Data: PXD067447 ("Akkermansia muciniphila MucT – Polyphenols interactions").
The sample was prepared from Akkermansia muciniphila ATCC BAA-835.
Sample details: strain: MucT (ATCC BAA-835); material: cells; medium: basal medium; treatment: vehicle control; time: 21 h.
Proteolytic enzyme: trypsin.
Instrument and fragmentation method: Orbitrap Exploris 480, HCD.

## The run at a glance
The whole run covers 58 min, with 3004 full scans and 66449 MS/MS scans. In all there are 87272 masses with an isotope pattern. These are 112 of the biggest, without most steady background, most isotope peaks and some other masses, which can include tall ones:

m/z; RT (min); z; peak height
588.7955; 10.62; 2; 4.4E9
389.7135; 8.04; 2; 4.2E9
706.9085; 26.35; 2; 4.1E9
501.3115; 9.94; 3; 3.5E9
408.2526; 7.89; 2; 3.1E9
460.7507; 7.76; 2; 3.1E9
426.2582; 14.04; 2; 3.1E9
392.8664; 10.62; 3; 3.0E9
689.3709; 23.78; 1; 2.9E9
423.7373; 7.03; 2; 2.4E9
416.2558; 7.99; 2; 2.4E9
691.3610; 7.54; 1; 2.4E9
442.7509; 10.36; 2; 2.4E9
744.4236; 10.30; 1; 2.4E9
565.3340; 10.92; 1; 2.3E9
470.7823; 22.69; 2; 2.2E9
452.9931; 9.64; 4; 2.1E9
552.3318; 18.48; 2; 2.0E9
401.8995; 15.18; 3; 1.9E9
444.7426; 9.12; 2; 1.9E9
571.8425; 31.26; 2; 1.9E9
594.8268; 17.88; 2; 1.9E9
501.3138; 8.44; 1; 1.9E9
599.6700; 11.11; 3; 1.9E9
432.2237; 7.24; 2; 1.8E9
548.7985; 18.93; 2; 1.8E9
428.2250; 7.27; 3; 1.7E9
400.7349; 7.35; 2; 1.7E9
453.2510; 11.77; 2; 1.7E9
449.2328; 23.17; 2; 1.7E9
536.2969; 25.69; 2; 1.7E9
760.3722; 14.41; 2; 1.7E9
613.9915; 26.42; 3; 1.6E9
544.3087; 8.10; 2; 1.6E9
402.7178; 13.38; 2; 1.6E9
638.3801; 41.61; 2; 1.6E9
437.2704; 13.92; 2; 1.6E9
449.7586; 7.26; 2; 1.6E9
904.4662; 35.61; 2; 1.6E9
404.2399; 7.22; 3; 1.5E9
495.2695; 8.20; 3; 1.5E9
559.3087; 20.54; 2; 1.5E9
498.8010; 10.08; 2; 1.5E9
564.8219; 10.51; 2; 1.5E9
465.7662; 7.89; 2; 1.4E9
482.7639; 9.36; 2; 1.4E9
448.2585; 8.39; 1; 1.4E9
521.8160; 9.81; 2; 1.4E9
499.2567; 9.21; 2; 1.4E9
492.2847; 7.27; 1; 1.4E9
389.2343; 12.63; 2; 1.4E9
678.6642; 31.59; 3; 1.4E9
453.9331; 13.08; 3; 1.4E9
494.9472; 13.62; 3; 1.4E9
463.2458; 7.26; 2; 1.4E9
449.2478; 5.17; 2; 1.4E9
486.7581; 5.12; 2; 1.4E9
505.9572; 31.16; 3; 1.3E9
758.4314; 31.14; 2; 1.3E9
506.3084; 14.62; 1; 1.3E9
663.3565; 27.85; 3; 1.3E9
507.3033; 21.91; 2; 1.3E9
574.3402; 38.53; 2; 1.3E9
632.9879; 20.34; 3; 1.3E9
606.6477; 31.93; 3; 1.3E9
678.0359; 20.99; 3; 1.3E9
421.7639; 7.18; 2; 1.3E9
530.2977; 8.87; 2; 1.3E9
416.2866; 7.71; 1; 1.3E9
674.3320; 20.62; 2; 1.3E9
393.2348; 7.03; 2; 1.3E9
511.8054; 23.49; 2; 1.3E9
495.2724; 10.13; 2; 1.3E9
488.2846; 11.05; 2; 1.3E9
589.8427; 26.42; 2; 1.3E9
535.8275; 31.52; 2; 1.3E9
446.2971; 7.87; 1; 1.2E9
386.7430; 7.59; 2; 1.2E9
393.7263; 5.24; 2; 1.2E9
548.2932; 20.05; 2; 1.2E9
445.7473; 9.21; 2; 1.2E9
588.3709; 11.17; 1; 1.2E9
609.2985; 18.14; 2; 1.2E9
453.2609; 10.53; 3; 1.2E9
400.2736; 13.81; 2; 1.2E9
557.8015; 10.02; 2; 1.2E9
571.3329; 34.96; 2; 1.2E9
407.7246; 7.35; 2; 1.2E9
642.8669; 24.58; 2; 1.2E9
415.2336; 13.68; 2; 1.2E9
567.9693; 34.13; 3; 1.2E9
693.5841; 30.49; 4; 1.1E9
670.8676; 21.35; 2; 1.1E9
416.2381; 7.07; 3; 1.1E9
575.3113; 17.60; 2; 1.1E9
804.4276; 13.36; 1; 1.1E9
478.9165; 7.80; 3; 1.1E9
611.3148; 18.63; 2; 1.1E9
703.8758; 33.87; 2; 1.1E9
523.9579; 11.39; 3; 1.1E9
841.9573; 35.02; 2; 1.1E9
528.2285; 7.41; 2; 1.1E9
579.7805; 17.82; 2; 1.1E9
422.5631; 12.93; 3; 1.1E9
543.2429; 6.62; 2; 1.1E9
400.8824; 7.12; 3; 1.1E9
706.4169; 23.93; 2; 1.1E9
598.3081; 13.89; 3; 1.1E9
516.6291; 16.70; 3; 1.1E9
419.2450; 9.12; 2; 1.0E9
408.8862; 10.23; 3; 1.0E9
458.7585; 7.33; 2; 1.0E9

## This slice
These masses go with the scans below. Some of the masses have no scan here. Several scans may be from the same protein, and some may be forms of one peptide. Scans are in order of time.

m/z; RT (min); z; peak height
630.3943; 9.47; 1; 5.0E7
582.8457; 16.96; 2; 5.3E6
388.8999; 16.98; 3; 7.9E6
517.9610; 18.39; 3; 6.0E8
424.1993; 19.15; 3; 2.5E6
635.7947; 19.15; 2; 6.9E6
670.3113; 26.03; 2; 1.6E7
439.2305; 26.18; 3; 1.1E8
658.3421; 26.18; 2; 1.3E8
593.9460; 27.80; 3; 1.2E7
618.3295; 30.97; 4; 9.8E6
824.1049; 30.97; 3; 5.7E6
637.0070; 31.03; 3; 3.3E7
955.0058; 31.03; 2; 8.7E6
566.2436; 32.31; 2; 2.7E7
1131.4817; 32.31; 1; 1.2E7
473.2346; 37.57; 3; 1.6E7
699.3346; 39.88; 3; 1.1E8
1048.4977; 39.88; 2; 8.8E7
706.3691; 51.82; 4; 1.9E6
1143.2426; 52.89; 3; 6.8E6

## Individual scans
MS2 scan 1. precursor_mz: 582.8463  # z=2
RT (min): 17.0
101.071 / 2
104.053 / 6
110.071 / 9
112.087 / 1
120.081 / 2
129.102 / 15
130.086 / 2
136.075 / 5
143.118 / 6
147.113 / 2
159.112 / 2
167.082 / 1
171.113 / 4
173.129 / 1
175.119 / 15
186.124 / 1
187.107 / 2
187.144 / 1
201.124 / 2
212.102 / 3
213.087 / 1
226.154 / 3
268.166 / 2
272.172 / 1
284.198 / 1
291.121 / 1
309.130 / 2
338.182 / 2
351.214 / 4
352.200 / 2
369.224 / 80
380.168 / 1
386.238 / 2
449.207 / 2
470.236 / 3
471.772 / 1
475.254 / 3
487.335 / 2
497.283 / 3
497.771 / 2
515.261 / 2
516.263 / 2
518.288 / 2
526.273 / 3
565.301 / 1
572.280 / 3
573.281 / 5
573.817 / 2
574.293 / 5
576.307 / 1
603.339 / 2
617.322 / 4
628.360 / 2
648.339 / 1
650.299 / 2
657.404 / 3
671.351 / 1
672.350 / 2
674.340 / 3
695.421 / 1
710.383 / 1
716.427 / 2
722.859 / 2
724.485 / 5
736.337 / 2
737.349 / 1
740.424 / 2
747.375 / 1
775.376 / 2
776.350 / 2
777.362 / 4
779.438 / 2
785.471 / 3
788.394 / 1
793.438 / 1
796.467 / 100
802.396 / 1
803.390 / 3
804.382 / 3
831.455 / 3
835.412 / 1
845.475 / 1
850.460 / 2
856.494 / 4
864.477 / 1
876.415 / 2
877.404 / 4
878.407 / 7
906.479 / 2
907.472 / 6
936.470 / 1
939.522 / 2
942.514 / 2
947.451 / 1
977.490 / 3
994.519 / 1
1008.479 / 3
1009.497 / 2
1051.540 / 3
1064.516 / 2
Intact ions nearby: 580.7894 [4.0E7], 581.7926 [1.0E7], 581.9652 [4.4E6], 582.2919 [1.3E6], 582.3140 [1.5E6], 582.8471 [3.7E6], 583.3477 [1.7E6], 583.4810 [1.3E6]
Peak assignments:
| m/z | ion |
|---|---|
| 175.12 | y(1) +R |
| 272.17 | y(2) +P |
| 369.22 | y(3) +P |
| 171.11 | b(2) +AV |
| 284.20 | b(3) +L |
| 796.47 | b(8) |
| 351.21 | y(3)-H2O |
| 352.20 | y(3)-NH3 |
| 793.44 | y(7)-NH3 |
| 779.44 | b(8)-NH3 |
| 143.12 | a(2) |
| 213.09 | int(DP) |
| 112.09 | R-NH3 immonium |
Rank 1: AVLALRGDPPR [99%]

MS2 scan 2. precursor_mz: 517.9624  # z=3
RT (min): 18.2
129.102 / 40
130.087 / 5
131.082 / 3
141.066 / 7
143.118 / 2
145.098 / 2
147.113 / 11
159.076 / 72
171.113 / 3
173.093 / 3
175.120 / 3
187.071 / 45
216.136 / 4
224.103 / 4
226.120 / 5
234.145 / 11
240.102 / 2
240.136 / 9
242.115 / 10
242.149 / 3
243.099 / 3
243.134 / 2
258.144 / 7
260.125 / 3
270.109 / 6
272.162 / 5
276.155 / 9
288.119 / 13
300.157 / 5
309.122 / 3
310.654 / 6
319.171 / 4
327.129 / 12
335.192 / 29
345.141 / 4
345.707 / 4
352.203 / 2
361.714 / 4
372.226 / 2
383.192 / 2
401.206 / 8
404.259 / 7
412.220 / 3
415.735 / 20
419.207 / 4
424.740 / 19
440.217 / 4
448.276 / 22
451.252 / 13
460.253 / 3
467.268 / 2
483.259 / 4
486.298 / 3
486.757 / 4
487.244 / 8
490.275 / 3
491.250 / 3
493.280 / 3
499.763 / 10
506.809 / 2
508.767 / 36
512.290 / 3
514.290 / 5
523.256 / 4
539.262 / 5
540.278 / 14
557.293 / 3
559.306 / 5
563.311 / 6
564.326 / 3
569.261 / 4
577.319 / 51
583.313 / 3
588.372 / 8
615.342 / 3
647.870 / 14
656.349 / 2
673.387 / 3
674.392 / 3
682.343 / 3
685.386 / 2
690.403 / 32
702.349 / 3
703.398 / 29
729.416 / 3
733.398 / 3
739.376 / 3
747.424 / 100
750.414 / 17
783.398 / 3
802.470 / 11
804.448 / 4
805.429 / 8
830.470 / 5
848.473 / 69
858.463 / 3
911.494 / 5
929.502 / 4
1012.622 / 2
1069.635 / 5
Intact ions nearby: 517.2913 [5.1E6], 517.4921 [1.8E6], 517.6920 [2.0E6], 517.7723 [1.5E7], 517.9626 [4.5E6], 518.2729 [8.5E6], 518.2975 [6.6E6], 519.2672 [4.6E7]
Peak assignments:
| m/z | ion |
|---|---|
| 147.11 | y(1) +K |
| 276.16 | y(2) +E |
| 588.37 | y(5) +AIK |
| 703.40 | y(6) +D |
| 352.20 | y(6)++ |
| 802.47 | y(7) +V |
| 506.81 | y(9)++ +PL |
| 1069.64 | y(10) +G |
| 647.87 | y(12)++ +PQ |
| 258.14 | b(2) +KE |
| 483.26 | b(4) +PQ |
| 540.28 | b(5) +G |
| 319.17 | b(6)++ +P |
| 750.41 | b(7) +L |
| 129.10 | y(1)-H2O |
| 130.09 | y(1)-NH3 |
| 685.39 | y(6)-H2O |
| 240.14 | b(2)-H2O |
| 523.26 | b(5)-NH3 |
| 310.65 | b(6)-NH3++ |
| 733.40 | b(7)-NH3 |
| 512.29 | parent-NH3+++ |
Rank 1: KEPQGPLVDAIKEK [99%]
Probable co-eluting peptide: DATGLEITSK (2+), giving b(2) 187.07, y(2) 234.15, b(3) 288.12, y(3) 335.19, b(4) 345.14, y(4) 448.28, y(5) 577.32, y(6) 690.40, y(7) 747.42, y(8) 848.47

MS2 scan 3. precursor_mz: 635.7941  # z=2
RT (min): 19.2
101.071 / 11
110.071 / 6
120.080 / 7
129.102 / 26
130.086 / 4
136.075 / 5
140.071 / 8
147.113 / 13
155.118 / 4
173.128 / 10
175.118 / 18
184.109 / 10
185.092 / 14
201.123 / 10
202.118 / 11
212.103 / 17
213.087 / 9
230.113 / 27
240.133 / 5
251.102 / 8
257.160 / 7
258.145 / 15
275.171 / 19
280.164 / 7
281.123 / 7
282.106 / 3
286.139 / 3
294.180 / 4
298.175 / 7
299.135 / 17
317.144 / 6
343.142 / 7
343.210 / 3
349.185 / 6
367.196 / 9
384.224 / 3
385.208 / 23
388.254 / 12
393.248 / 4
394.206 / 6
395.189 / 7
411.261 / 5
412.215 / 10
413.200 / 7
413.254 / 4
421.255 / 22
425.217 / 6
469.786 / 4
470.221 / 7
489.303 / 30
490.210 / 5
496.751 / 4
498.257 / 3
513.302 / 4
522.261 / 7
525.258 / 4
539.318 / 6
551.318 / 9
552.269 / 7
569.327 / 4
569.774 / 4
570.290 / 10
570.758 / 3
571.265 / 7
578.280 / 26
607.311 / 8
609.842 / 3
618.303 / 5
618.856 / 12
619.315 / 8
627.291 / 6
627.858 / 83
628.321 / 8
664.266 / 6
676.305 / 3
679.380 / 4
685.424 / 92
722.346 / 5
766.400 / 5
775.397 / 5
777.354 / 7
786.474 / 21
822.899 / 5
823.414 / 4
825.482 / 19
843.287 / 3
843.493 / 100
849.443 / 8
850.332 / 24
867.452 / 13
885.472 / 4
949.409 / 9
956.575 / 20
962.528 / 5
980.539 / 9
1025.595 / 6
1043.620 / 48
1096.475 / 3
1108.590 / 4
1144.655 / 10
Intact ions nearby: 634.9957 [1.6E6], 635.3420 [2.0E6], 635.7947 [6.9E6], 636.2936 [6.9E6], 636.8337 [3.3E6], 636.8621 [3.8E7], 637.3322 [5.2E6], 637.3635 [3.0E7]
Peak assignments:
| m/z | ion |
|---|---|
| 175.12 | y(1) +R |
| 421.26 | y(3) +VF |
| 607.31 | y(5) +AD |
| 722.35 | y(6) +D |
| 496.75 | y(8)++ +NR |
| 578.28 | y(9)++ +Y |
| 664.27 | b(5) |
| 850.33 | b(7) +AD |
| 949.41 | b(8) +V |
| 1096.48 | b(9) +F |
| 569.77 | y(9)-NH3++ |
| 251.10 | a(2) |
| 120.08 | F immonium |
| 136.08 | Y immonium |
Rank 1: DYNRDADVFR [90%]

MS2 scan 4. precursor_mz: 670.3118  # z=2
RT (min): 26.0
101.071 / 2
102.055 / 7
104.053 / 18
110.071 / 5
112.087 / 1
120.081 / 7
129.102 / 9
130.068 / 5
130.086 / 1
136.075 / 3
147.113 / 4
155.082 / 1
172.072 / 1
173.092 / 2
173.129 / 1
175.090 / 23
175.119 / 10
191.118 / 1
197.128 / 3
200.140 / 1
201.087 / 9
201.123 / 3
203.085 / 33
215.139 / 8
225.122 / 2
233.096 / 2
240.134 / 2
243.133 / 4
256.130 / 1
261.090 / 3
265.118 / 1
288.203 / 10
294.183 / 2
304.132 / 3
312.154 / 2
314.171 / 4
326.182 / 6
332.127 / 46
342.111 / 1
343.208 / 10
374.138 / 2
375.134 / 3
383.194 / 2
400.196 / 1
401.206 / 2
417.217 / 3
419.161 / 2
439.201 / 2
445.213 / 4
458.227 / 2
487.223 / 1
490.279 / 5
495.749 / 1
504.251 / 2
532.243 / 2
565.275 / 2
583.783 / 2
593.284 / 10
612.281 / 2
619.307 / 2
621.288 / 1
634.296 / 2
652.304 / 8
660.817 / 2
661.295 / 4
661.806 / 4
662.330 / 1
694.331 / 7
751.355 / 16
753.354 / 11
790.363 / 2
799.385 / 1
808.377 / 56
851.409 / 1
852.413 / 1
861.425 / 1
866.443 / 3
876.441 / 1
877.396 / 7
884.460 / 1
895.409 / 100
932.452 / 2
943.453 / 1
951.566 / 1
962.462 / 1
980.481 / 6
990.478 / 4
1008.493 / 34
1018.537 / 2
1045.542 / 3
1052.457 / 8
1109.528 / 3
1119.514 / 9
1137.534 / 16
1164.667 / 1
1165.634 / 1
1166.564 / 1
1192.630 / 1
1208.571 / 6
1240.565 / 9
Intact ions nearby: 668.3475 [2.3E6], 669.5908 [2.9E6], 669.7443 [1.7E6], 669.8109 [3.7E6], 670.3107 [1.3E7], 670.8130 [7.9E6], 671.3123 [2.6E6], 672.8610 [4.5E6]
Peak assignments:
| m/z | ion |
|---|---|
| 175.12 | y(1) +R |
| 343.21 | y(3) +PA |
| 490.28 | y(4) +F |
| 593.28 | y(5) +C |
| 694.33 | y(6) +T |
| 751.36 | y(7) +G |
| 808.38 | y(8) +G |
| 895.41 | y(9) +S |
| 1008.49 | y(10) +L |
| 1137.53 | y(11) +E |
| 1208.57 | y(12) +A |
| 203.09 | b(2) +MA |
| 332.13 | b(3) +E |
| 445.21 | b(4) +L |
| 532.24 | b(5) +S |
| 326.18 | y(3)-NH3 |
| 790.36 | y(8)-H2O |
| 877.40 | y(9)-H2O |
| 439.20 | y(9)-H2O++ |
| 990.48 | y(10)-H2O |
| 495.75 | y(10)-H2O++ |
| 1119.51 | y(11)-H2O |
| 175.09 | a(2) |
| 304.13 | a(3) |
| 417.22 | a(4) |
| 504.25 | a(5) |
| 173.09 | int(AE-CO) |
| 173.13 | int(LS-CO) |
| 201.09 | int(AE) |
| 201.12 | int(LS) |
| 215.14 | int(EL-CO) |
| 225.12 | int(EL-H2O) |
| 243.13 | int(EL) |
| 314.17 | int(AEL) |
| 401.21 | int(AELS) |
| 102.06 | E immonium |
| 104.05 | M immonium |
| 112.09 | R-NH3 immonium |
| 120.08 | F immonium |
Rank 1: MAELSGGTCFPAR [99%]

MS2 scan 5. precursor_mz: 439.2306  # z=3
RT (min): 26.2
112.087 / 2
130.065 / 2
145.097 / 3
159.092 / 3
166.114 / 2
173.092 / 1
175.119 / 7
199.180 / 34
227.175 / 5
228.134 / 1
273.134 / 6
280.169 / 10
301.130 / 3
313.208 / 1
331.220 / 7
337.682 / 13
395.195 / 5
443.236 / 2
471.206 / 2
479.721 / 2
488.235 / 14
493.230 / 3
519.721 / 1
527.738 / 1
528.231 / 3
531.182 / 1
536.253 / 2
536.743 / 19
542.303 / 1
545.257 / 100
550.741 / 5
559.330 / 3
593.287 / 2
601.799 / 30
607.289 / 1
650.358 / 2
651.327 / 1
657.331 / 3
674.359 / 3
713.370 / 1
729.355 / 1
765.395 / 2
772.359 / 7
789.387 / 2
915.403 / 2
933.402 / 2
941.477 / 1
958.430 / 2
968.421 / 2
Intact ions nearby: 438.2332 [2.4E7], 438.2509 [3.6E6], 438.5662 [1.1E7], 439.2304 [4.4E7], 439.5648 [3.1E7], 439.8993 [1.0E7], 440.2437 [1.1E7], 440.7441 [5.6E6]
Peak assignments:
| m/z | ion |
|---|---|
| 175.12 | y(1) +R |
| 331.22 | y(2) +R |
| 166.11 | y(2)++ |
| 559.33 | y(4) +VE |
| 280.17 | y(4)++ |
| 674.36 | y(5) +D |
| 337.68 | y(5)++ |
| 789.39 | y(6) +D |
| 395.20 | y(6)++ |
| 488.24 | y(7)++ +W |
| 545.26 | y(8)++ +N |
| 601.80 | y(9)++ +I |
| 227.18 | b(2) +LI |
| 313.21 | y(2)-H2O |
| 443.24 | y(3)-NH3 |
| 542.30 | y(4)-NH3 |
| 657.33 | y(5)-NH3 |
| 772.36 | y(6)-NH3 |
| 958.43 | y(7)-NH3 |
| 479.72 | y(7)-NH3++ |
| 536.25 | y(8)-H2O++ |
| 536.74 | y(8)-NH3++ |
| 593.29 | y(9)-NH3++ |
| 199.18 | a(2) |
| 228.13 | int(IN) |
| 273.13 | int(NW-CO) |
| 301.13 | int(NW) |
| 531.18 | int(NWDD) |
| 112.09 | R-NH3 immonium |
| 159.09 | W immonium |
Rank 1: LINWDDVERR [99%]

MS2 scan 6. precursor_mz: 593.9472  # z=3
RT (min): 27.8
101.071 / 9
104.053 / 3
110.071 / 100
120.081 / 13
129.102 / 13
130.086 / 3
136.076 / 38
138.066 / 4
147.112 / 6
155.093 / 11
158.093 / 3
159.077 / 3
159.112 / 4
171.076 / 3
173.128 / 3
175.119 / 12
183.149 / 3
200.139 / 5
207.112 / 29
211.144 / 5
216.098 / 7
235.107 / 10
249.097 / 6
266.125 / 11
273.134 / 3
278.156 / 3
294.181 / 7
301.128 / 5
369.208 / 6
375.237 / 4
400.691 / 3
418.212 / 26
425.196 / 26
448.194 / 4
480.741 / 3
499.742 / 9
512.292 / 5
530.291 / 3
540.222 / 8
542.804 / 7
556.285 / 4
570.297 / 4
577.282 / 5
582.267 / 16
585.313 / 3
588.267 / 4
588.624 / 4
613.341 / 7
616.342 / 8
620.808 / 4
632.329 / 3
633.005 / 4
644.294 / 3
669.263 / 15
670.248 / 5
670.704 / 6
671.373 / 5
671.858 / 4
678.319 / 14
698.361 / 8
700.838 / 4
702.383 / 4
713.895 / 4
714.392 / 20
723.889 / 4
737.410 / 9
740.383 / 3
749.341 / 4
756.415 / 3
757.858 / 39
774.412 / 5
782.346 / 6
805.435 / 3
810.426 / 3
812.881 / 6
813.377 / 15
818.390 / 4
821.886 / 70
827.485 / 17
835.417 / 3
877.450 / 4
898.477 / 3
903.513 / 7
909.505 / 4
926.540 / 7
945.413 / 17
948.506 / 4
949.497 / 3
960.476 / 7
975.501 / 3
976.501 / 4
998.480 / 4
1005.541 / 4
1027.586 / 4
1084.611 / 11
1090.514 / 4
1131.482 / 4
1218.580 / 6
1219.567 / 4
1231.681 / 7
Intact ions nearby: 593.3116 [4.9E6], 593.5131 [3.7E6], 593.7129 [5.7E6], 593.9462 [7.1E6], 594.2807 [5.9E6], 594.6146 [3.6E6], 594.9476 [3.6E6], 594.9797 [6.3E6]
Peak assignments:
| m/z | ion |
|---|---|
| 175.12 | y(1) +R |
| 425.20 | y(3) +FC |
| 540.22 | y(4) +D |
| 669.26 | y(5) +E |
| 782.35 | y(6) +I |
| 945.41 | y(7) +Y |
| 1131.48 | y(9) +AD |
| 644.29 | y(10)++ +R |
| 700.84 | y(11)++ +L |
| 757.86 | y(12)++ +N |
| 821.89 | y(13)++ +Q |
| 266.13 | b(2) +HQ |
| 835.42 | b(7) |
| 418.21 | b(7)++ |
| 998.48 | b(8) +Y |
| 499.74 | b(8)++ |
| 556.29 | b(9)++ +I |
| 620.81 | b(10)++ +E |
| 678.32 | b(11)++ +D |
| 158.09 | y(1)-NH3 |
| 749.34 | y(12)-NH3++ |
| 812.88 | y(13)-H2O++ |
| 813.38 | y(13)-NH3++ |
| 249.10 | b(2)-NH3 |
| 632.33 | b(5)-NH3 |
| 702.38 | b(6)-H2O |
| 818.39 | b(7)-NH3 |
| 588.27 | parent-NH3+++ |
| 512.29 | int(QNLR) |
| 101.07 | Q immonium |
| 110.07 | H immonium |
| 120.08 | F immonium |
| 136.08 | Y immonium |
Rank 1: HQNLRADYIEDFCR [99%]

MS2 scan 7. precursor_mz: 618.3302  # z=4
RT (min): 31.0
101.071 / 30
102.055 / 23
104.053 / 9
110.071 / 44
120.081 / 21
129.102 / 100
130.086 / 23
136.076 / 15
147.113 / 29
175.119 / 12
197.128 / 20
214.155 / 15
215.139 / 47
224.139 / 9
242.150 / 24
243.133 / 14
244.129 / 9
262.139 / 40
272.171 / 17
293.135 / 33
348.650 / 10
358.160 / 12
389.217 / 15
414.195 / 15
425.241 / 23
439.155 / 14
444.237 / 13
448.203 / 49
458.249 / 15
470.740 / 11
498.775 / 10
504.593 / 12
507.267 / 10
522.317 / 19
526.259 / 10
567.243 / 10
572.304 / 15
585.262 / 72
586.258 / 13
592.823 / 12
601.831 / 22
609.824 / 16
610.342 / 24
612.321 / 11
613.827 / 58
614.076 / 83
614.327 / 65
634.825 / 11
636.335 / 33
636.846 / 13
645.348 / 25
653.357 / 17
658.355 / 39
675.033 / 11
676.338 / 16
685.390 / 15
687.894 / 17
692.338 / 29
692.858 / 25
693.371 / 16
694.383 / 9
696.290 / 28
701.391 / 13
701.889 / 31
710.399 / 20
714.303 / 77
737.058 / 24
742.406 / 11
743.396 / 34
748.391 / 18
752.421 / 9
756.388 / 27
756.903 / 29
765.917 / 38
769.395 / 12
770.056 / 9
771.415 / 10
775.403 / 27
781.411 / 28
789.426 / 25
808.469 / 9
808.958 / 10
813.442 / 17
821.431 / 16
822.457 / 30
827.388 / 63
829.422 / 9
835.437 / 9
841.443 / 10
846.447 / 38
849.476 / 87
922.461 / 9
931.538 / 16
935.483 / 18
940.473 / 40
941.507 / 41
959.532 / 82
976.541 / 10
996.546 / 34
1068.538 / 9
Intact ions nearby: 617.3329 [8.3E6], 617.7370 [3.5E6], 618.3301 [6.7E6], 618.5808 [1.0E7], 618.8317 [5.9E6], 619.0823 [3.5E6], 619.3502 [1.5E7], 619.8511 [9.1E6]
Peak assignments:
| m/z | ion |
|---|---|
| 147.11 | y(1) +K |
| 262.14 | y(2) +D |
| 448.20 | y(4) +GE |
| 585.26 | y(5) +H |
| 293.14 | y(5)++ |
| 714.30 | y(6) +E |
| 827.39 | y(7) +L |
| 414.20 | y(7)++ |
| 940.47 | y(8) +L |
| 470.74 | y(8)++ |
| 1068.54 | y(9) +Q |
| 634.83 | y(11)++ +SL |
| 692.34 | y(12)++ +D |
| 756.39 | y(13)++ +K |
| 504.59 | y(13)+++ |
| 841.44 | y(15)++ +GL |
| 743.40 | y(19)+++ |
| 243.13 | b(2) +EI |
| 676.34 | b(5) +YRN |
| 789.43 | b(6) +L |
| 846.45 | b(7) +G |
| 959.53 | b(8) +L |
| 601.83 | b(10)++ +KD |
| 645.35 | b(11)++ +S |
| 701.89 | b(12)++ +L |
| 765.92 | b(13)++ +Q |
| 822.46 | b(14)++ +L |
| 675.03 | b(17)+++ +LEH |
| 737.06 | b(19)+++ +GE |
| 775.40 | b(20)+++ +D |
| 129.10 | y(1)-H2O |
| 130.09 | y(1)-NH3 |
| 244.13 | y(2)-H2O |
| 696.29 | y(6)-H2O |
| 348.65 | y(6)-H2O++ |
| 922.46 | y(8)-H2O |
| 526.26 | y(9)-NH3++ |
| 771.42 | b(6)-H2O |
| 829.42 | b(7)-NH3 |
| 941.51 | b(8)-H2O |
| 592.82 | b(10)-H2O++ |
| 636.34 | b(11)-H2O++ |
| 693.37 | b(12)-NH3++ |
| 756.90 | b(13)-H2O++ |
| 102.06 | a(1) |
| 215.14 | a(2) |
| 931.54 | a(8) |
| 613.83 | parent-H2O++++ |
| 614.08 | parent-NH3++++ |
| 214.16 | int(LQ-CO) |
| 242.15 | int(LQ) |
| 439.16 | int(HGED) |
| 101.07 | Q immonium |
| 110.07 | H immonium |
| 136.08 | Y immonium |
| 614.33 | parent-NH3++++ isotope |
Rank 1: EIYRNLGLKDSLQLLEHGEDK [99%]

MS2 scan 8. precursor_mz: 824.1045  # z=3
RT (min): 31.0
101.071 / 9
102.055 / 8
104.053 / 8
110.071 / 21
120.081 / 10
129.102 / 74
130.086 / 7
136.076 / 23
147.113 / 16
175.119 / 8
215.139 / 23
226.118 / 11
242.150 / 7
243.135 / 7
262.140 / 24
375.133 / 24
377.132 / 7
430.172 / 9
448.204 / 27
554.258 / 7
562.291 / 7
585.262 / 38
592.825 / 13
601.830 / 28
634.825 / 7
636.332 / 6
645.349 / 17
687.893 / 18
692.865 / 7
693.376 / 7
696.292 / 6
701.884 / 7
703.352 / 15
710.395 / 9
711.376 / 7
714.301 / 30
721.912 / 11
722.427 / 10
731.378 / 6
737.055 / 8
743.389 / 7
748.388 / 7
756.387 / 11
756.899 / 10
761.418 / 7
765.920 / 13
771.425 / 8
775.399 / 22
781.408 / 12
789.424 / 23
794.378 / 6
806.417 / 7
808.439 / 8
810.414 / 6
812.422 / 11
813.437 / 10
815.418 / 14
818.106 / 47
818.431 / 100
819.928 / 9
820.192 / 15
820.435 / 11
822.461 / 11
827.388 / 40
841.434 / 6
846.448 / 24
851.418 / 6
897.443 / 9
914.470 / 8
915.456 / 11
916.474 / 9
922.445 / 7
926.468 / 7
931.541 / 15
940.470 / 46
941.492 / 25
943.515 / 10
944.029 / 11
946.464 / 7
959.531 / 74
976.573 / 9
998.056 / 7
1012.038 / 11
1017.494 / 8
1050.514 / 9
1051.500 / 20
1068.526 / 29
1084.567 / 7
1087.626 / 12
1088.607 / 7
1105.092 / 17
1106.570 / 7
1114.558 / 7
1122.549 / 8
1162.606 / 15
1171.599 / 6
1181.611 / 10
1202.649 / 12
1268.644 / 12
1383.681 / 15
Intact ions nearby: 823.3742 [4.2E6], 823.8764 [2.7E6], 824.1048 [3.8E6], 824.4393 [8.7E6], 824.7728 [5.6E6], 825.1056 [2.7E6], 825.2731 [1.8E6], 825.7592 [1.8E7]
The same neutral mass as scan 7, at another charge and at about the same time. The peaks in common include that scan's y(6), y(7), y(8), y(9), y(11)++, y(13)++, y(15)++ and y(19)+++.
Peak assignments:
| m/z | ion |
|---|---|
| 147.11 | y(1) +K |
| 262.14 | y(2) +D |
| 448.20 | y(4) +GE |
| 585.26 | y(5) +H |
| 714.30 | y(6) +E |
| 827.39 | y(7) +L |
| 940.47 | y(8) +L |
| 1068.53 | y(9) +Q |
| 1181.61 | y(10) +L |
| 1268.64 | y(11) +S |
| 634.83 | y(11)++ |
| 1383.68 | y(12) +D |
| 756.39 | y(13)++ +K |
| 841.43 | y(15)++ +GL |
| 743.39 | y(19)+++ |
| 243.14 | b(2) +EI |
| 562.29 | b(4) +YR |
| 789.42 | b(6) +NL |
| 846.45 | b(7) +G |
| 959.53 | b(8) +L |
| 1087.63 | b(9) +K |
| 1202.65 | b(10) +D |
| 601.83 | b(10)++ |
| 645.35 | b(11)++ +S |
| 701.88 | b(12)++ +L |
| 765.92 | b(13)++ +Q |
| 822.46 | b(14)++ +L |
| 943.52 | b(16)++ +LE |
| 1012.04 | b(17)++ +H |
| 1105.09 | b(19)++ +GE |
| 1162.61 | b(20)++ +D |
| 129.10 | y(1)-H2O |
| 130.09 | y(1)-NH3 |
| 696.29 | y(6)-H2O |
| 922.45 | y(8)-H2O |
| 1050.51 | y(9)-H2O |
| 1051.50 | y(9)-NH3 |
| 771.43 | b(6)-H2O |
| 592.83 | b(10)-H2O++ |
| 636.33 | b(11)-H2O++ |
| 693.38 | b(12)-NH3++ |
| 756.90 | b(13)-H2O++ |
| 102.06 | a(1) |
| 215.14 | a(2) |
| 931.54 | a(8) |
| 818.11 | parent-H2O+++ |
| 818.43 | parent-NH3+++ |
| 242.15 | int(LQ) |
| 101.07 | Q immonium |
| 110.07 | H immonium |
| 136.08 | Y immonium |
Rank 1: EIYRNLGLKDSLQLLEHGEDK [99%]

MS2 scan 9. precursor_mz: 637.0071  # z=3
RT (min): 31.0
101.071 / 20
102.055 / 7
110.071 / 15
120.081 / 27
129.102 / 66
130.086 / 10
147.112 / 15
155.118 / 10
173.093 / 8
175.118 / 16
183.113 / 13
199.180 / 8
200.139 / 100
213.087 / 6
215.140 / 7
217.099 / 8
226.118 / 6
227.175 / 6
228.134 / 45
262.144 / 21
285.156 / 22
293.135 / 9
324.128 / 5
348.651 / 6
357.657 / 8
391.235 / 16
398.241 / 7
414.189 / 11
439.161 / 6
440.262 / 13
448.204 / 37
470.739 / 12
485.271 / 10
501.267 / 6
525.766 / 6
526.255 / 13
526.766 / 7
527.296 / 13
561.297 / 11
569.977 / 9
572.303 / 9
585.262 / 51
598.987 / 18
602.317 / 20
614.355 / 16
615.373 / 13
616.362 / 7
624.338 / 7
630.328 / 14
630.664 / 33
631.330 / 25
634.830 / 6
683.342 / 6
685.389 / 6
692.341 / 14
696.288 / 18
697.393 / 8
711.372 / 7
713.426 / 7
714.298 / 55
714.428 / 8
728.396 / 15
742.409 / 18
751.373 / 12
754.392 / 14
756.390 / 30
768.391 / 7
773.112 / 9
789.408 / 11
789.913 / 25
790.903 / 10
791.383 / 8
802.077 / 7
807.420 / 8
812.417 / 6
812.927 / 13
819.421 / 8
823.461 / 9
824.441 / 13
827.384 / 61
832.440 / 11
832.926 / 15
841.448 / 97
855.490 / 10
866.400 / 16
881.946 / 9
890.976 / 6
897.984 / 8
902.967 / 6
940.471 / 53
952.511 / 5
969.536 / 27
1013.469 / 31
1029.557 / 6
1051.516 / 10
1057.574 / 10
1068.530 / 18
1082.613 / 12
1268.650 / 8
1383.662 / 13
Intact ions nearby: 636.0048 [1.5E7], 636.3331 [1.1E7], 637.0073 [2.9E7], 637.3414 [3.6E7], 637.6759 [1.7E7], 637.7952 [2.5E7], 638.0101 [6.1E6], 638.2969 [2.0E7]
Relative to scan 8, the neutral mass is about 561.29 Da lighter. Recurring here: that scan's y(7), y(8), y(9), y(11), y(11)++, y(12), y(13)++ and y(15)++. Moved by the same mass, divided by the ion's charge: that scan's b(6) to 228.13 (b(2) here), b(7) to 285.16 (b(3) here), b(8) to 398.24 (b(4) here), b(13)++ to 485.27 (b(9)++ here), b(19)++ to 824.44 (b(15)++ here).
Peak assignments:
| m/z | ion |
|---|---|
| 147.11 | y(1) +K |
| 262.14 | y(2) +D |
| 448.20 | y(4) +GE |
| 585.26 | y(5) +H |
| 293.14 | y(5)++ |
| 714.30 | y(6) +E |
| 357.66 | y(6)++ |
| 827.38 | y(7) +L |
| 940.47 | y(8) +L |
| 470.74 | y(8)++ |
| 1068.53 | y(9) +Q |
| 1268.65 | y(11) +SL |
| 634.83 | y(11)++ |
| 1383.66 | y(12) +D |
| 692.34 | y(12)++ |
| 756.39 | y(13)++ +K |
| 812.93 | y(14)++ +L |
| 841.45 | y(15)++ +G |
| 561.30 | y(15)+++ |
| 897.98 | y(16)++ +L |
| 598.99 | y(16)+++ |
| 228.13 | b(2) +NL |
| 285.16 | b(3) +G |
| 398.24 | b(4) +L |
| 728.40 | b(7) +KDS |
| 969.54 | b(9) +LQ |
| 485.27 | b(9)++ |
| 1082.61 | b(10) +L |
| 824.44 | b(15)++ |
| 881.95 | b(16)++ +D |
| 129.10 | y(1)-H2O |
| 130.09 | y(1)-NH3 |
| 696.29 | y(6)-H2O |
| 348.65 | y(6)-H2O++ |
| 1051.52 | y(9)-NH3 |
| 525.77 | y(9)-H2O++ |
| 526.26 | y(9)-NH3++ |
| 683.34 | y(12)-H2O++ |
| 832.44 | y(15)-H2O++ |
| 832.93 | y(15)-NH3++ |
| 624.34 | b(6)-NH3 |
| 711.37 | b(7)-NH3 |
| 823.46 | b(8)-H2O |
| 952.51 | b(9)-NH3 |
| 200.14 | a(2) |
| 631.33 | parent-NH3+++ |
| 199.18 | int(LL-CO) |
| 227.18 | int(LL) |
| 324.13 | int(EHG) |
| 101.07 | Q immonium |
| 102.06 | E immonium |
| 110.07 | H immonium |
Rank 1: NLGLKDSLQLLEHGEDK [99%]

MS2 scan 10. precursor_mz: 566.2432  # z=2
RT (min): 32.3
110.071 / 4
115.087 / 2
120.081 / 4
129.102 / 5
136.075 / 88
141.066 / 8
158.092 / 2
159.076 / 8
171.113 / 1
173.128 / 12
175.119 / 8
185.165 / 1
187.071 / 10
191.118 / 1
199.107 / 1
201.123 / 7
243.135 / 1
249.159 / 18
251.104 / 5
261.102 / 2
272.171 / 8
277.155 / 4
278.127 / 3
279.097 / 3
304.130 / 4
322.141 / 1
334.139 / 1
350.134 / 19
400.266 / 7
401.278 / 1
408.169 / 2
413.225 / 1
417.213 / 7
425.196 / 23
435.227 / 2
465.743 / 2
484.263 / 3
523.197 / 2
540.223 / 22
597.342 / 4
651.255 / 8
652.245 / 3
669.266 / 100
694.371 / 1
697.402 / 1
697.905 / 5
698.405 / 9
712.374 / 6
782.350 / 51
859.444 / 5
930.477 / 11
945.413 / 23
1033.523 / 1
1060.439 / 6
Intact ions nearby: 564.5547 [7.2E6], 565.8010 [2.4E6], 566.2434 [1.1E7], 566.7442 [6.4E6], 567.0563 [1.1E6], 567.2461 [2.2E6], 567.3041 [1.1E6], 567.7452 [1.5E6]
Against scan 6, the neutral mass is about 648.35 Da lighter. The peaks in common include that scan's y(1), y(3), y(4), y(5), y(6) and y(7). Moved by the same mass: that scan's b(7) to 187.07 (b(2) here), b(8) to 350.13 (b(3) here).
Peak assignments:
| m/z | ion |
|---|---|
| 175.12 | y(1) +R |
| 278.13 | y(2) +C |
| 425.20 | y(3) +F |
| 540.22 | y(4) +D |
| 669.27 | y(5) +E |
| 782.35 | y(6) +I |
| 945.41 | y(7) +Y |
| 1060.44 | y(8) +D |
| 187.07 | b(2) +AD |
| 350.13 | b(3) +Y |
| 158.09 | y(1)-NH3 |
| 261.10 | y(2)-NH3 |
| 408.17 | y(3)-NH3 |
| 523.20 | y(4)-NH3 |
| 651.26 | y(5)-H2O |
| 652.25 | y(5)-NH3 |
| 159.08 | a(2) |
| 322.14 | a(3) |
| 243.14 | int(IE) |
| 249.16 | int(YI-CO) |
| 251.10 | int(DY-CO) |
| 277.16 | int(YI) |
| 279.10 | int(DY) |
| 120.08 | F immonium |
| 136.08 | Y immonium |
Rank 1: ADYIEDFCR [99%]

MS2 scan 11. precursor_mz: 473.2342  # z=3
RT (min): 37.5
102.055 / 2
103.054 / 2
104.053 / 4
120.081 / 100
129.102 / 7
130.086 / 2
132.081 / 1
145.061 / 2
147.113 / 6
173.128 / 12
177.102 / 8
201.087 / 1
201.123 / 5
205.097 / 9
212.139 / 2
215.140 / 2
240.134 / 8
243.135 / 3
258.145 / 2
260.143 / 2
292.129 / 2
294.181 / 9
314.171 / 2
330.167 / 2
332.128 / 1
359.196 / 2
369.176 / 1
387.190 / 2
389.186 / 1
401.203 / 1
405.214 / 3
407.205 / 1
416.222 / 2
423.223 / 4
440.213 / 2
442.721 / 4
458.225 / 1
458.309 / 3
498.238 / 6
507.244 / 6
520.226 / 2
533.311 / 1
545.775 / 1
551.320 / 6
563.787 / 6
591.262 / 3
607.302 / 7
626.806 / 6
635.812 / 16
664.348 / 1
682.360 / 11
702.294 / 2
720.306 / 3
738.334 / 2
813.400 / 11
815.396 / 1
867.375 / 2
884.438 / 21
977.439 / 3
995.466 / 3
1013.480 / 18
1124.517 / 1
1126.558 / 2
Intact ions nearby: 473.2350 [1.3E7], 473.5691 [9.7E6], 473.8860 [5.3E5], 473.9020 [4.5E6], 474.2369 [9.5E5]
Peak assignments:
| m/z | ion |
|---|---|
| 147.11 | y(1) +K |
| 294.18 | y(2) +F |
| 423.22 | y(3) +E |
| 551.32 | y(4) +K |
| 682.36 | y(5) +M |
| 813.40 | y(6) +M |
| 407.21 | y(6)++ |
| 884.44 | y(7) +A |
| 442.72 | y(7)++ |
| 1013.48 | y(8) +E |
| 507.24 | y(8)++ |
| 1126.56 | y(9) +L |
| 563.79 | y(9)++ |
| 607.30 | y(10)++ +S |
| 635.81 | y(11)++ +G |
| 205.10 | b(2) +FG |
| 292.13 | b(3) +S |
| 405.21 | b(4) +L |
| 867.38 | b(8) |
| 995.47 | b(9) +K |
| 498.24 | b(9)++ |
| 1124.52 | b(10) +E |
| 129.10 | y(1)-H2O |
| 130.09 | y(1)-NH3 |
| 533.31 | y(4)-H2O |
| 664.35 | y(5)-H2O |
| 626.81 | y(11)-H2O++ |
| 177.10 | a(2) |
| 145.06 | int(GS) |
| 173.13 | int(SL-CO) |
| 201.09 | int(EA) |
| 201.12 | int(SL) |
| 215.14 | int(LE-CO) |
| 240.13 | int(KE-H2O) |
| 243.14 | int(LE) |
| 258.15 | int(KE) |
| 260.14 | int(MK) |
| 314.17 | int(LEA) |
| 330.17 | int(SLE) |
| 332.13 | int(EAM) |
| 387.19 | int(GSLE) |
| 389.19 | int(MKE) |
| 401.20 | int(SLEA) |
| 520.23 | int(MMKE) |
| 102.06 | E immonium |
| 104.05 | M immonium |
| 120.08 | F immonium |
Rank 1: FGSLEAMMKEFK [99%]

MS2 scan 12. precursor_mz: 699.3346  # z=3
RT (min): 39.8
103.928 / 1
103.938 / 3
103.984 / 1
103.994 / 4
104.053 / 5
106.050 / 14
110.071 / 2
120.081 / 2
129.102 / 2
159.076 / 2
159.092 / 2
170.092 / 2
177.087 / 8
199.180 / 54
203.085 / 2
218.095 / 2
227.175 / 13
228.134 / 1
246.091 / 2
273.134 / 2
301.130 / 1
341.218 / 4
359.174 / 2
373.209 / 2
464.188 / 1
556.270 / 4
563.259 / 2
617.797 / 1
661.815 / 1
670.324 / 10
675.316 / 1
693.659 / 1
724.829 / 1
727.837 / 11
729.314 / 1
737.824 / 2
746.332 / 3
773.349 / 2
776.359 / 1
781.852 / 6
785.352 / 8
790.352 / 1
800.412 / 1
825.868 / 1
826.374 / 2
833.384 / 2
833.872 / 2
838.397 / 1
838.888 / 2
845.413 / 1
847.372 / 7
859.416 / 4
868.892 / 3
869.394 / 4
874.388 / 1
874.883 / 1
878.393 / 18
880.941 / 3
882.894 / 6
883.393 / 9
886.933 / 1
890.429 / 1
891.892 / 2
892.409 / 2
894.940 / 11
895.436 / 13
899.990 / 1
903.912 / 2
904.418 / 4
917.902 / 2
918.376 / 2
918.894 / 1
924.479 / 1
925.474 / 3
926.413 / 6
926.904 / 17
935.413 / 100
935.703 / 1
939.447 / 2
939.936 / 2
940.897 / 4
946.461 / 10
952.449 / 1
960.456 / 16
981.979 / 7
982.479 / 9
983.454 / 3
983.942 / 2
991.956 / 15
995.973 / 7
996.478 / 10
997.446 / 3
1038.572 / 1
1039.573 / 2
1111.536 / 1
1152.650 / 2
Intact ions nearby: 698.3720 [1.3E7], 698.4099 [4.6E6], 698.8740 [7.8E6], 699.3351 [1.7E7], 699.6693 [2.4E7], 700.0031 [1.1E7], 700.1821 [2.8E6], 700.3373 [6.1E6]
Compared with scan 5, the neutral mass is about 780.31 Da heavier. Recurring here: scan 5's b(2). Shifted by that mass, divided by the ion's charge: that scan's y(2) to 1111.54 (y(9) here), y(2)++ to 556.27 (y(9)++ here), y(4)++ to 670.32 (y(11)++ here), y(5)++ to 727.84 (y(12)++ here), y(6)++ to 785.35 (y(13)++ here).
Peak assignments:
| m/z | ion |
|---|---|
| 106.05 | y(1) +S |
| 177.09 | y(2) +A |
| 1111.54 | y(9) |
| 556.27 | y(9)++ |
| 670.32 | y(11)++ +VE |
| 727.84 | y(12)++ +D |
| 785.35 | y(13)++ +D |
| 878.39 | y(14)++ +W |
| 935.41 | y(15)++ +N |
| 991.96 | y(16)++ +I |
| 227.18 | b(2) +LI |
| 341.22 | b(3) +N |
| 859.42 | b(13)++ |
| 894.94 | b(14)++ +A |
| 960.46 | b(15)++ +M |
| 995.97 | b(16)++ +A |
| 159.08 | y(2)-H2O |
| 661.82 | y(11)-NH3++ |
| 926.41 | y(15)-H2O++ |
| 926.90 | y(15)-NH3++ |
| 199.18 | a(2) |
| 693.66 | parent-NH3+++ |
| 203.09 | int(AM) |
| 228.13 | int(IN) |
| 273.13 | int(NW-CO) |
| 301.13 | int(NW) |
| 104.05 | M immonium |
| 159.09 | W immonium |
| 895.44 | b(14)++ isotope |
| 996.48 | b(16)++ isotope |
Rank 1: LINWDDVERRYQEAMAS [99%]

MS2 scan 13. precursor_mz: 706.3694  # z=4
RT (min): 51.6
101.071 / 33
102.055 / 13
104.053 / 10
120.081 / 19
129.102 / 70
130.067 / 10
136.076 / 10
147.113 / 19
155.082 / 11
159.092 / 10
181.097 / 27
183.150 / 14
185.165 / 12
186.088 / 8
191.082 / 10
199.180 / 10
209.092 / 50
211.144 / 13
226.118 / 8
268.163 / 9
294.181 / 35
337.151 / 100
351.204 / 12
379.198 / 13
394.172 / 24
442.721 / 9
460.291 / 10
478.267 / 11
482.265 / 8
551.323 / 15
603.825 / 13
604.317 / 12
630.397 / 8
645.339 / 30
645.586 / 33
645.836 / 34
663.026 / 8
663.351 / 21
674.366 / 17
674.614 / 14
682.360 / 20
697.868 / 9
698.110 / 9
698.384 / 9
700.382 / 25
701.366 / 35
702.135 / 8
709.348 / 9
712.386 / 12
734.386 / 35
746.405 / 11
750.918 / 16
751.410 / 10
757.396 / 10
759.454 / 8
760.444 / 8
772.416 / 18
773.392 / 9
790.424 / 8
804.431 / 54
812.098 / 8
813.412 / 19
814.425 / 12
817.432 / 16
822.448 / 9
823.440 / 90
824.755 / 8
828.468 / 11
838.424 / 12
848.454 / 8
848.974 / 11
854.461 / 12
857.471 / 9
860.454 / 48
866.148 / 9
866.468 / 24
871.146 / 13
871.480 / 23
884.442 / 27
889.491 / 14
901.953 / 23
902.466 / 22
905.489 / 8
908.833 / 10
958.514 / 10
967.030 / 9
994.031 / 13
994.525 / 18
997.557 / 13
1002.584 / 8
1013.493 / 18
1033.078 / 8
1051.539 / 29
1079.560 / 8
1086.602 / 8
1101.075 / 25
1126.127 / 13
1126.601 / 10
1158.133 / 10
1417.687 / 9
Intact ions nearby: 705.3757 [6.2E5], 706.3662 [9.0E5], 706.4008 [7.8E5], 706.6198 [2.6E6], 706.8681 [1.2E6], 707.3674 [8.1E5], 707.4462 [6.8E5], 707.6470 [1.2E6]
Against scan 11, the neutral mass is about 1404.77 Da heavier. Recurring here: scan 11's y(1), y(2), y(4), y(5), y(6), y(7), y(7)++ and y(8).
Peak assignments:
| m/z | ion |
|---|---|
| 147.11 | y(1) +K |
| 294.18 | y(2) +F |
| 551.32 | y(4) +KE |
| 682.36 | y(5) +M |
| 813.41 | y(6) +M |
| 884.44 | y(7) +A |
| 442.72 | y(7)++ |
| 1013.49 | y(8) +E |
| 1417.69 | y(12) |
| 709.35 | y(12)++ |
| 773.39 | y(13)++ +K |
| 901.95 | y(15)++ +KE |
| 958.51 | y(16)++ +I |
| 994.03 | y(17)++ +A |
| 663.03 | y(17)+++ |
| 1051.54 | y(18)++ +D |
| 701.37 | y(18)+++ |
| 1101.08 | y(19)++ +V |
| 734.39 | y(19)+++ |
| 804.43 | y(21)+++ +PL |
| 823.44 | y(22)+++ +G |
| 905.49 | b(17)++ |
| 129.10 | y(1)-H2O |
| 209.09 | b(2)-H2O |
| 337.15 | b(3)-H2O |
| 394.17 | b(4)-H2O |
| 604.32 | b(6)-H2O |
| 102.06 | a(1) |
| 155.08 | int(GP) |
| 183.15 | int(PL-CO) |
| 186.09 | int(QG) |
| 211.14 | int(PL) |
| 226.12 | int(PQ) |
| 101.07 | Q immonium |
| 104.05 | M immonium |
| 120.08 | F immonium |
| 994.53 | y(17)++ isotope |
Rank 1: EPQGPLVDAIKEKFGSLEAMMKEFK [99%]

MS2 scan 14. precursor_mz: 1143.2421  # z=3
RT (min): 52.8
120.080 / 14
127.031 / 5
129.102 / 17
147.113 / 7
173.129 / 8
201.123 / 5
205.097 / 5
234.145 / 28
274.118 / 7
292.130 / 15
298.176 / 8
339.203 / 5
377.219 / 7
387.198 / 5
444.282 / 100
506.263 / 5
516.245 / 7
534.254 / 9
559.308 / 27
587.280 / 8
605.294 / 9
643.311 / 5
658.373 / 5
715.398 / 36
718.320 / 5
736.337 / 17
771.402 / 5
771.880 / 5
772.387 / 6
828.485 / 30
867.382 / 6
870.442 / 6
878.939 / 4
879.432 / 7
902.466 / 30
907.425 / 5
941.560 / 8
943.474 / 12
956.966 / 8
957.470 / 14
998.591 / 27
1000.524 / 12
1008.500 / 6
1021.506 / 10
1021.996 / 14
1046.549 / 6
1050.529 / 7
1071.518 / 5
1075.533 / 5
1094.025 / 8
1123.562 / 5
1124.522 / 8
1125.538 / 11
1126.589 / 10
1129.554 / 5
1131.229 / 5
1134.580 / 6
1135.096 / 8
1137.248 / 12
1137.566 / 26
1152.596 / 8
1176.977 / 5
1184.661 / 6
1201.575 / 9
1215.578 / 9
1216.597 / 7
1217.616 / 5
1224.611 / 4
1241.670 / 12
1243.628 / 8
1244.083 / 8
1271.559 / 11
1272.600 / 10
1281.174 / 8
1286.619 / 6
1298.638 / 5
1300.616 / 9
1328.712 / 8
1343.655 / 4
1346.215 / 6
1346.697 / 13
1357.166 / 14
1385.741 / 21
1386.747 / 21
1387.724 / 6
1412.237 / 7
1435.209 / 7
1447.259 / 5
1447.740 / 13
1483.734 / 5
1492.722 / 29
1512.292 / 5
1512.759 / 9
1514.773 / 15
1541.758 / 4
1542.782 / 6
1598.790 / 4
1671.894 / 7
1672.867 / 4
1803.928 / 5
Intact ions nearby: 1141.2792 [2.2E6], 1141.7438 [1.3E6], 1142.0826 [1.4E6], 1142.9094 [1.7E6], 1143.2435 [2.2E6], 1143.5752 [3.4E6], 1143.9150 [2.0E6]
Against scan 11, the neutral mass is about 2010.02 Da heavier. Shared peaks include scan 11's b(2), b(3), b(8), b(10) and y(1). Moved by the same mass, divided by the ion's charge: that scan's y(7)++ to 1447.74 (y(28)++ here).
Peak assignments:
| m/z | ion |
|---|---|
| 147.11 | y(1) +K |
| 234.15 | y(2) +S |
| 444.28 | y(4) +PI |
| 559.31 | y(5) +D |
| 658.37 | y(6) +V |
| 715.40 | y(7) +G |
| 828.49 | y(8) +L |
| 941.56 | y(9) +I |
| 998.59 | y(10) +G |
| 1184.66 | y(11) +W |
| 1241.67 | y(12) +G |
| 1328.71 | y(13) +S |
| 1385.74 | y(14) +G |
| 1514.77 | y(15) +E |
| 1152.60 | y(23)++ |
| 1281.17 | y(25)++ +KE |
| 1346.70 | y(26)++ +M |
| 1447.74 | y(28)++ +AM |
| 205.10 | b(2) +FG |
| 292.13 | b(3) +S |
| 534.25 | b(5) +LE |
| 605.29 | b(6) +A |
| 736.34 | b(7) +M |
| 867.38 | b(8) +M |
| 1124.52 | b(10) +KE |
| 1271.56 | b(11) +F |
| 1541.76 | b(14) +KAA |
| 879.43 | b(16)++ +SQ[+0.9840] |
| 957.47 | b(18)++ +GV |
| 1022.00 | b(19)++ +E |
| 1094.03 | b(21)++ +GS |
| 1215.58 | b(23)++ +GW |
| 1244.08 | b(24)++ +G |
| 1300.62 | b(25)++ +I |
| 1357.17 | b(26)++ +L |
| 1435.21 | b(28)++ +GV |
| 1492.72 | b(29)++ +D |
| 129.10 | y(1)-H2O |
| 274.12 | b(3)-H2O |
| 387.20 | b(4)-H2O |
| 516.25 | b(5)-H2O |
| 587.28 | b(6)-H2O |
| 718.32 | b(7)-H2O |
| 1483.73 | b(29)-H2O++ |
| 506.26 | a(5) |
| 1137.25 | parent-H2O+++ |
| 1137.57 | parent-NH3+++ |
| 173.13 | int(SL-CO) |
| 201.12 | int(SL) |
| 298.18 | int(PIS) |
| 120.08 | F immonium |
| 1386.75 | y(14) isotope |
Rank 1: FGSLEAMMKEFKAASQ[+0.9840]GVEGSGWGILGVDPISK [85%]

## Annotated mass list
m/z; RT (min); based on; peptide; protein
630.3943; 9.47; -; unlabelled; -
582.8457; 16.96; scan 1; AVLALRGDPPR; Methylenetetrahydrofolate reductase (B2UQZ6)
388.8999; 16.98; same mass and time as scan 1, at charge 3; AVLALRGDPPR; Methylenetetrahydrofolate reductase (B2UQZ6)
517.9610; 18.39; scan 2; KEPQGPLVDAIKEK; Superoxide dismutase (B2ULM5)
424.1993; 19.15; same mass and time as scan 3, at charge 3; DYNRDADVFR; Methylenetetrahydrofolate reductase (B2UQZ6)
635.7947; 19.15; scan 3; DYNRDADVFR; Methylenetetrahydrofolate reductase (B2UQZ6)
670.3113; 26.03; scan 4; MAELSGGTCFPAR; Methylenetetrahydrofolate reductase (B2UQZ6)
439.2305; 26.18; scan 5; LINWDDVERR; Superoxide dismutase (B2ULM5)
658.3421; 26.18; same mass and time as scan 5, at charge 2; LINWDDVERR; Superoxide dismutase (B2ULM5)
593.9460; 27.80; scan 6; HQNLRADYIEDFCR; Superoxide dismutase (B2ULM5)
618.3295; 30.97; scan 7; EIYRNLGLKDSLQLLEHGEDK; Methylenetetrahydrofolate reductase (B2UQZ6)
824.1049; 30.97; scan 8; EIYRNLGLKDSLQLLEHGEDK; Methylenetetrahydrofolate reductase (B2UQZ6)
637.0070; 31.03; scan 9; NLGLKDSLQLLEHGEDK; Methylenetetrahydrofolate reductase (B2UQZ6)
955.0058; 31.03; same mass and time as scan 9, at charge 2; NLGLKDSLQLLEHGEDK; Methylenetetrahydrofolate reductase (B2UQZ6)
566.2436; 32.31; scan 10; ADYIEDFCR; Superoxide dismutase (B2ULM5)
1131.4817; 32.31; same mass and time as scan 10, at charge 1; ADYIEDFCR; Superoxide dismutase (B2ULM5)
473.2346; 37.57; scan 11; FGSLEAMMKEFK; Superoxide dismutase (B2ULM5)
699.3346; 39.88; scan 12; LINWDDVERRYQEAMAS; Superoxide dismutase (B2ULM5)
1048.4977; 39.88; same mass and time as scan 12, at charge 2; LINWDDVERRYQEAMAS; Superoxide dismutase (B2ULM5)
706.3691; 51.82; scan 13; EPQGPLVDAIKEKFGSLEAMMKEFK; Superoxide dismutase (B2ULM5)
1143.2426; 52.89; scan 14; FGSLEAMMKEFKAASQ[+0.9840]GVEGSGWGILGVDPISK; Superoxide dismutase (B2ULM5)

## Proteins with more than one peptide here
- Scans 1, 3, 4, 7, 8 and 9: 5 peptides of Methylenetetrahydrofolate reductase (Amuc_1055, B2UQZ6). These scans cover residues 103-113, 117-126, 228-240 and 291-311 of its 311 residues.
- Scans 2, 5, 6, 10, 11, 12, 13 and 14: 8 peptides of Superoxide dismutase (Amuc_1592, B2ULM5). These scans cover residues 103-149 and 184-214 of its 214 residues.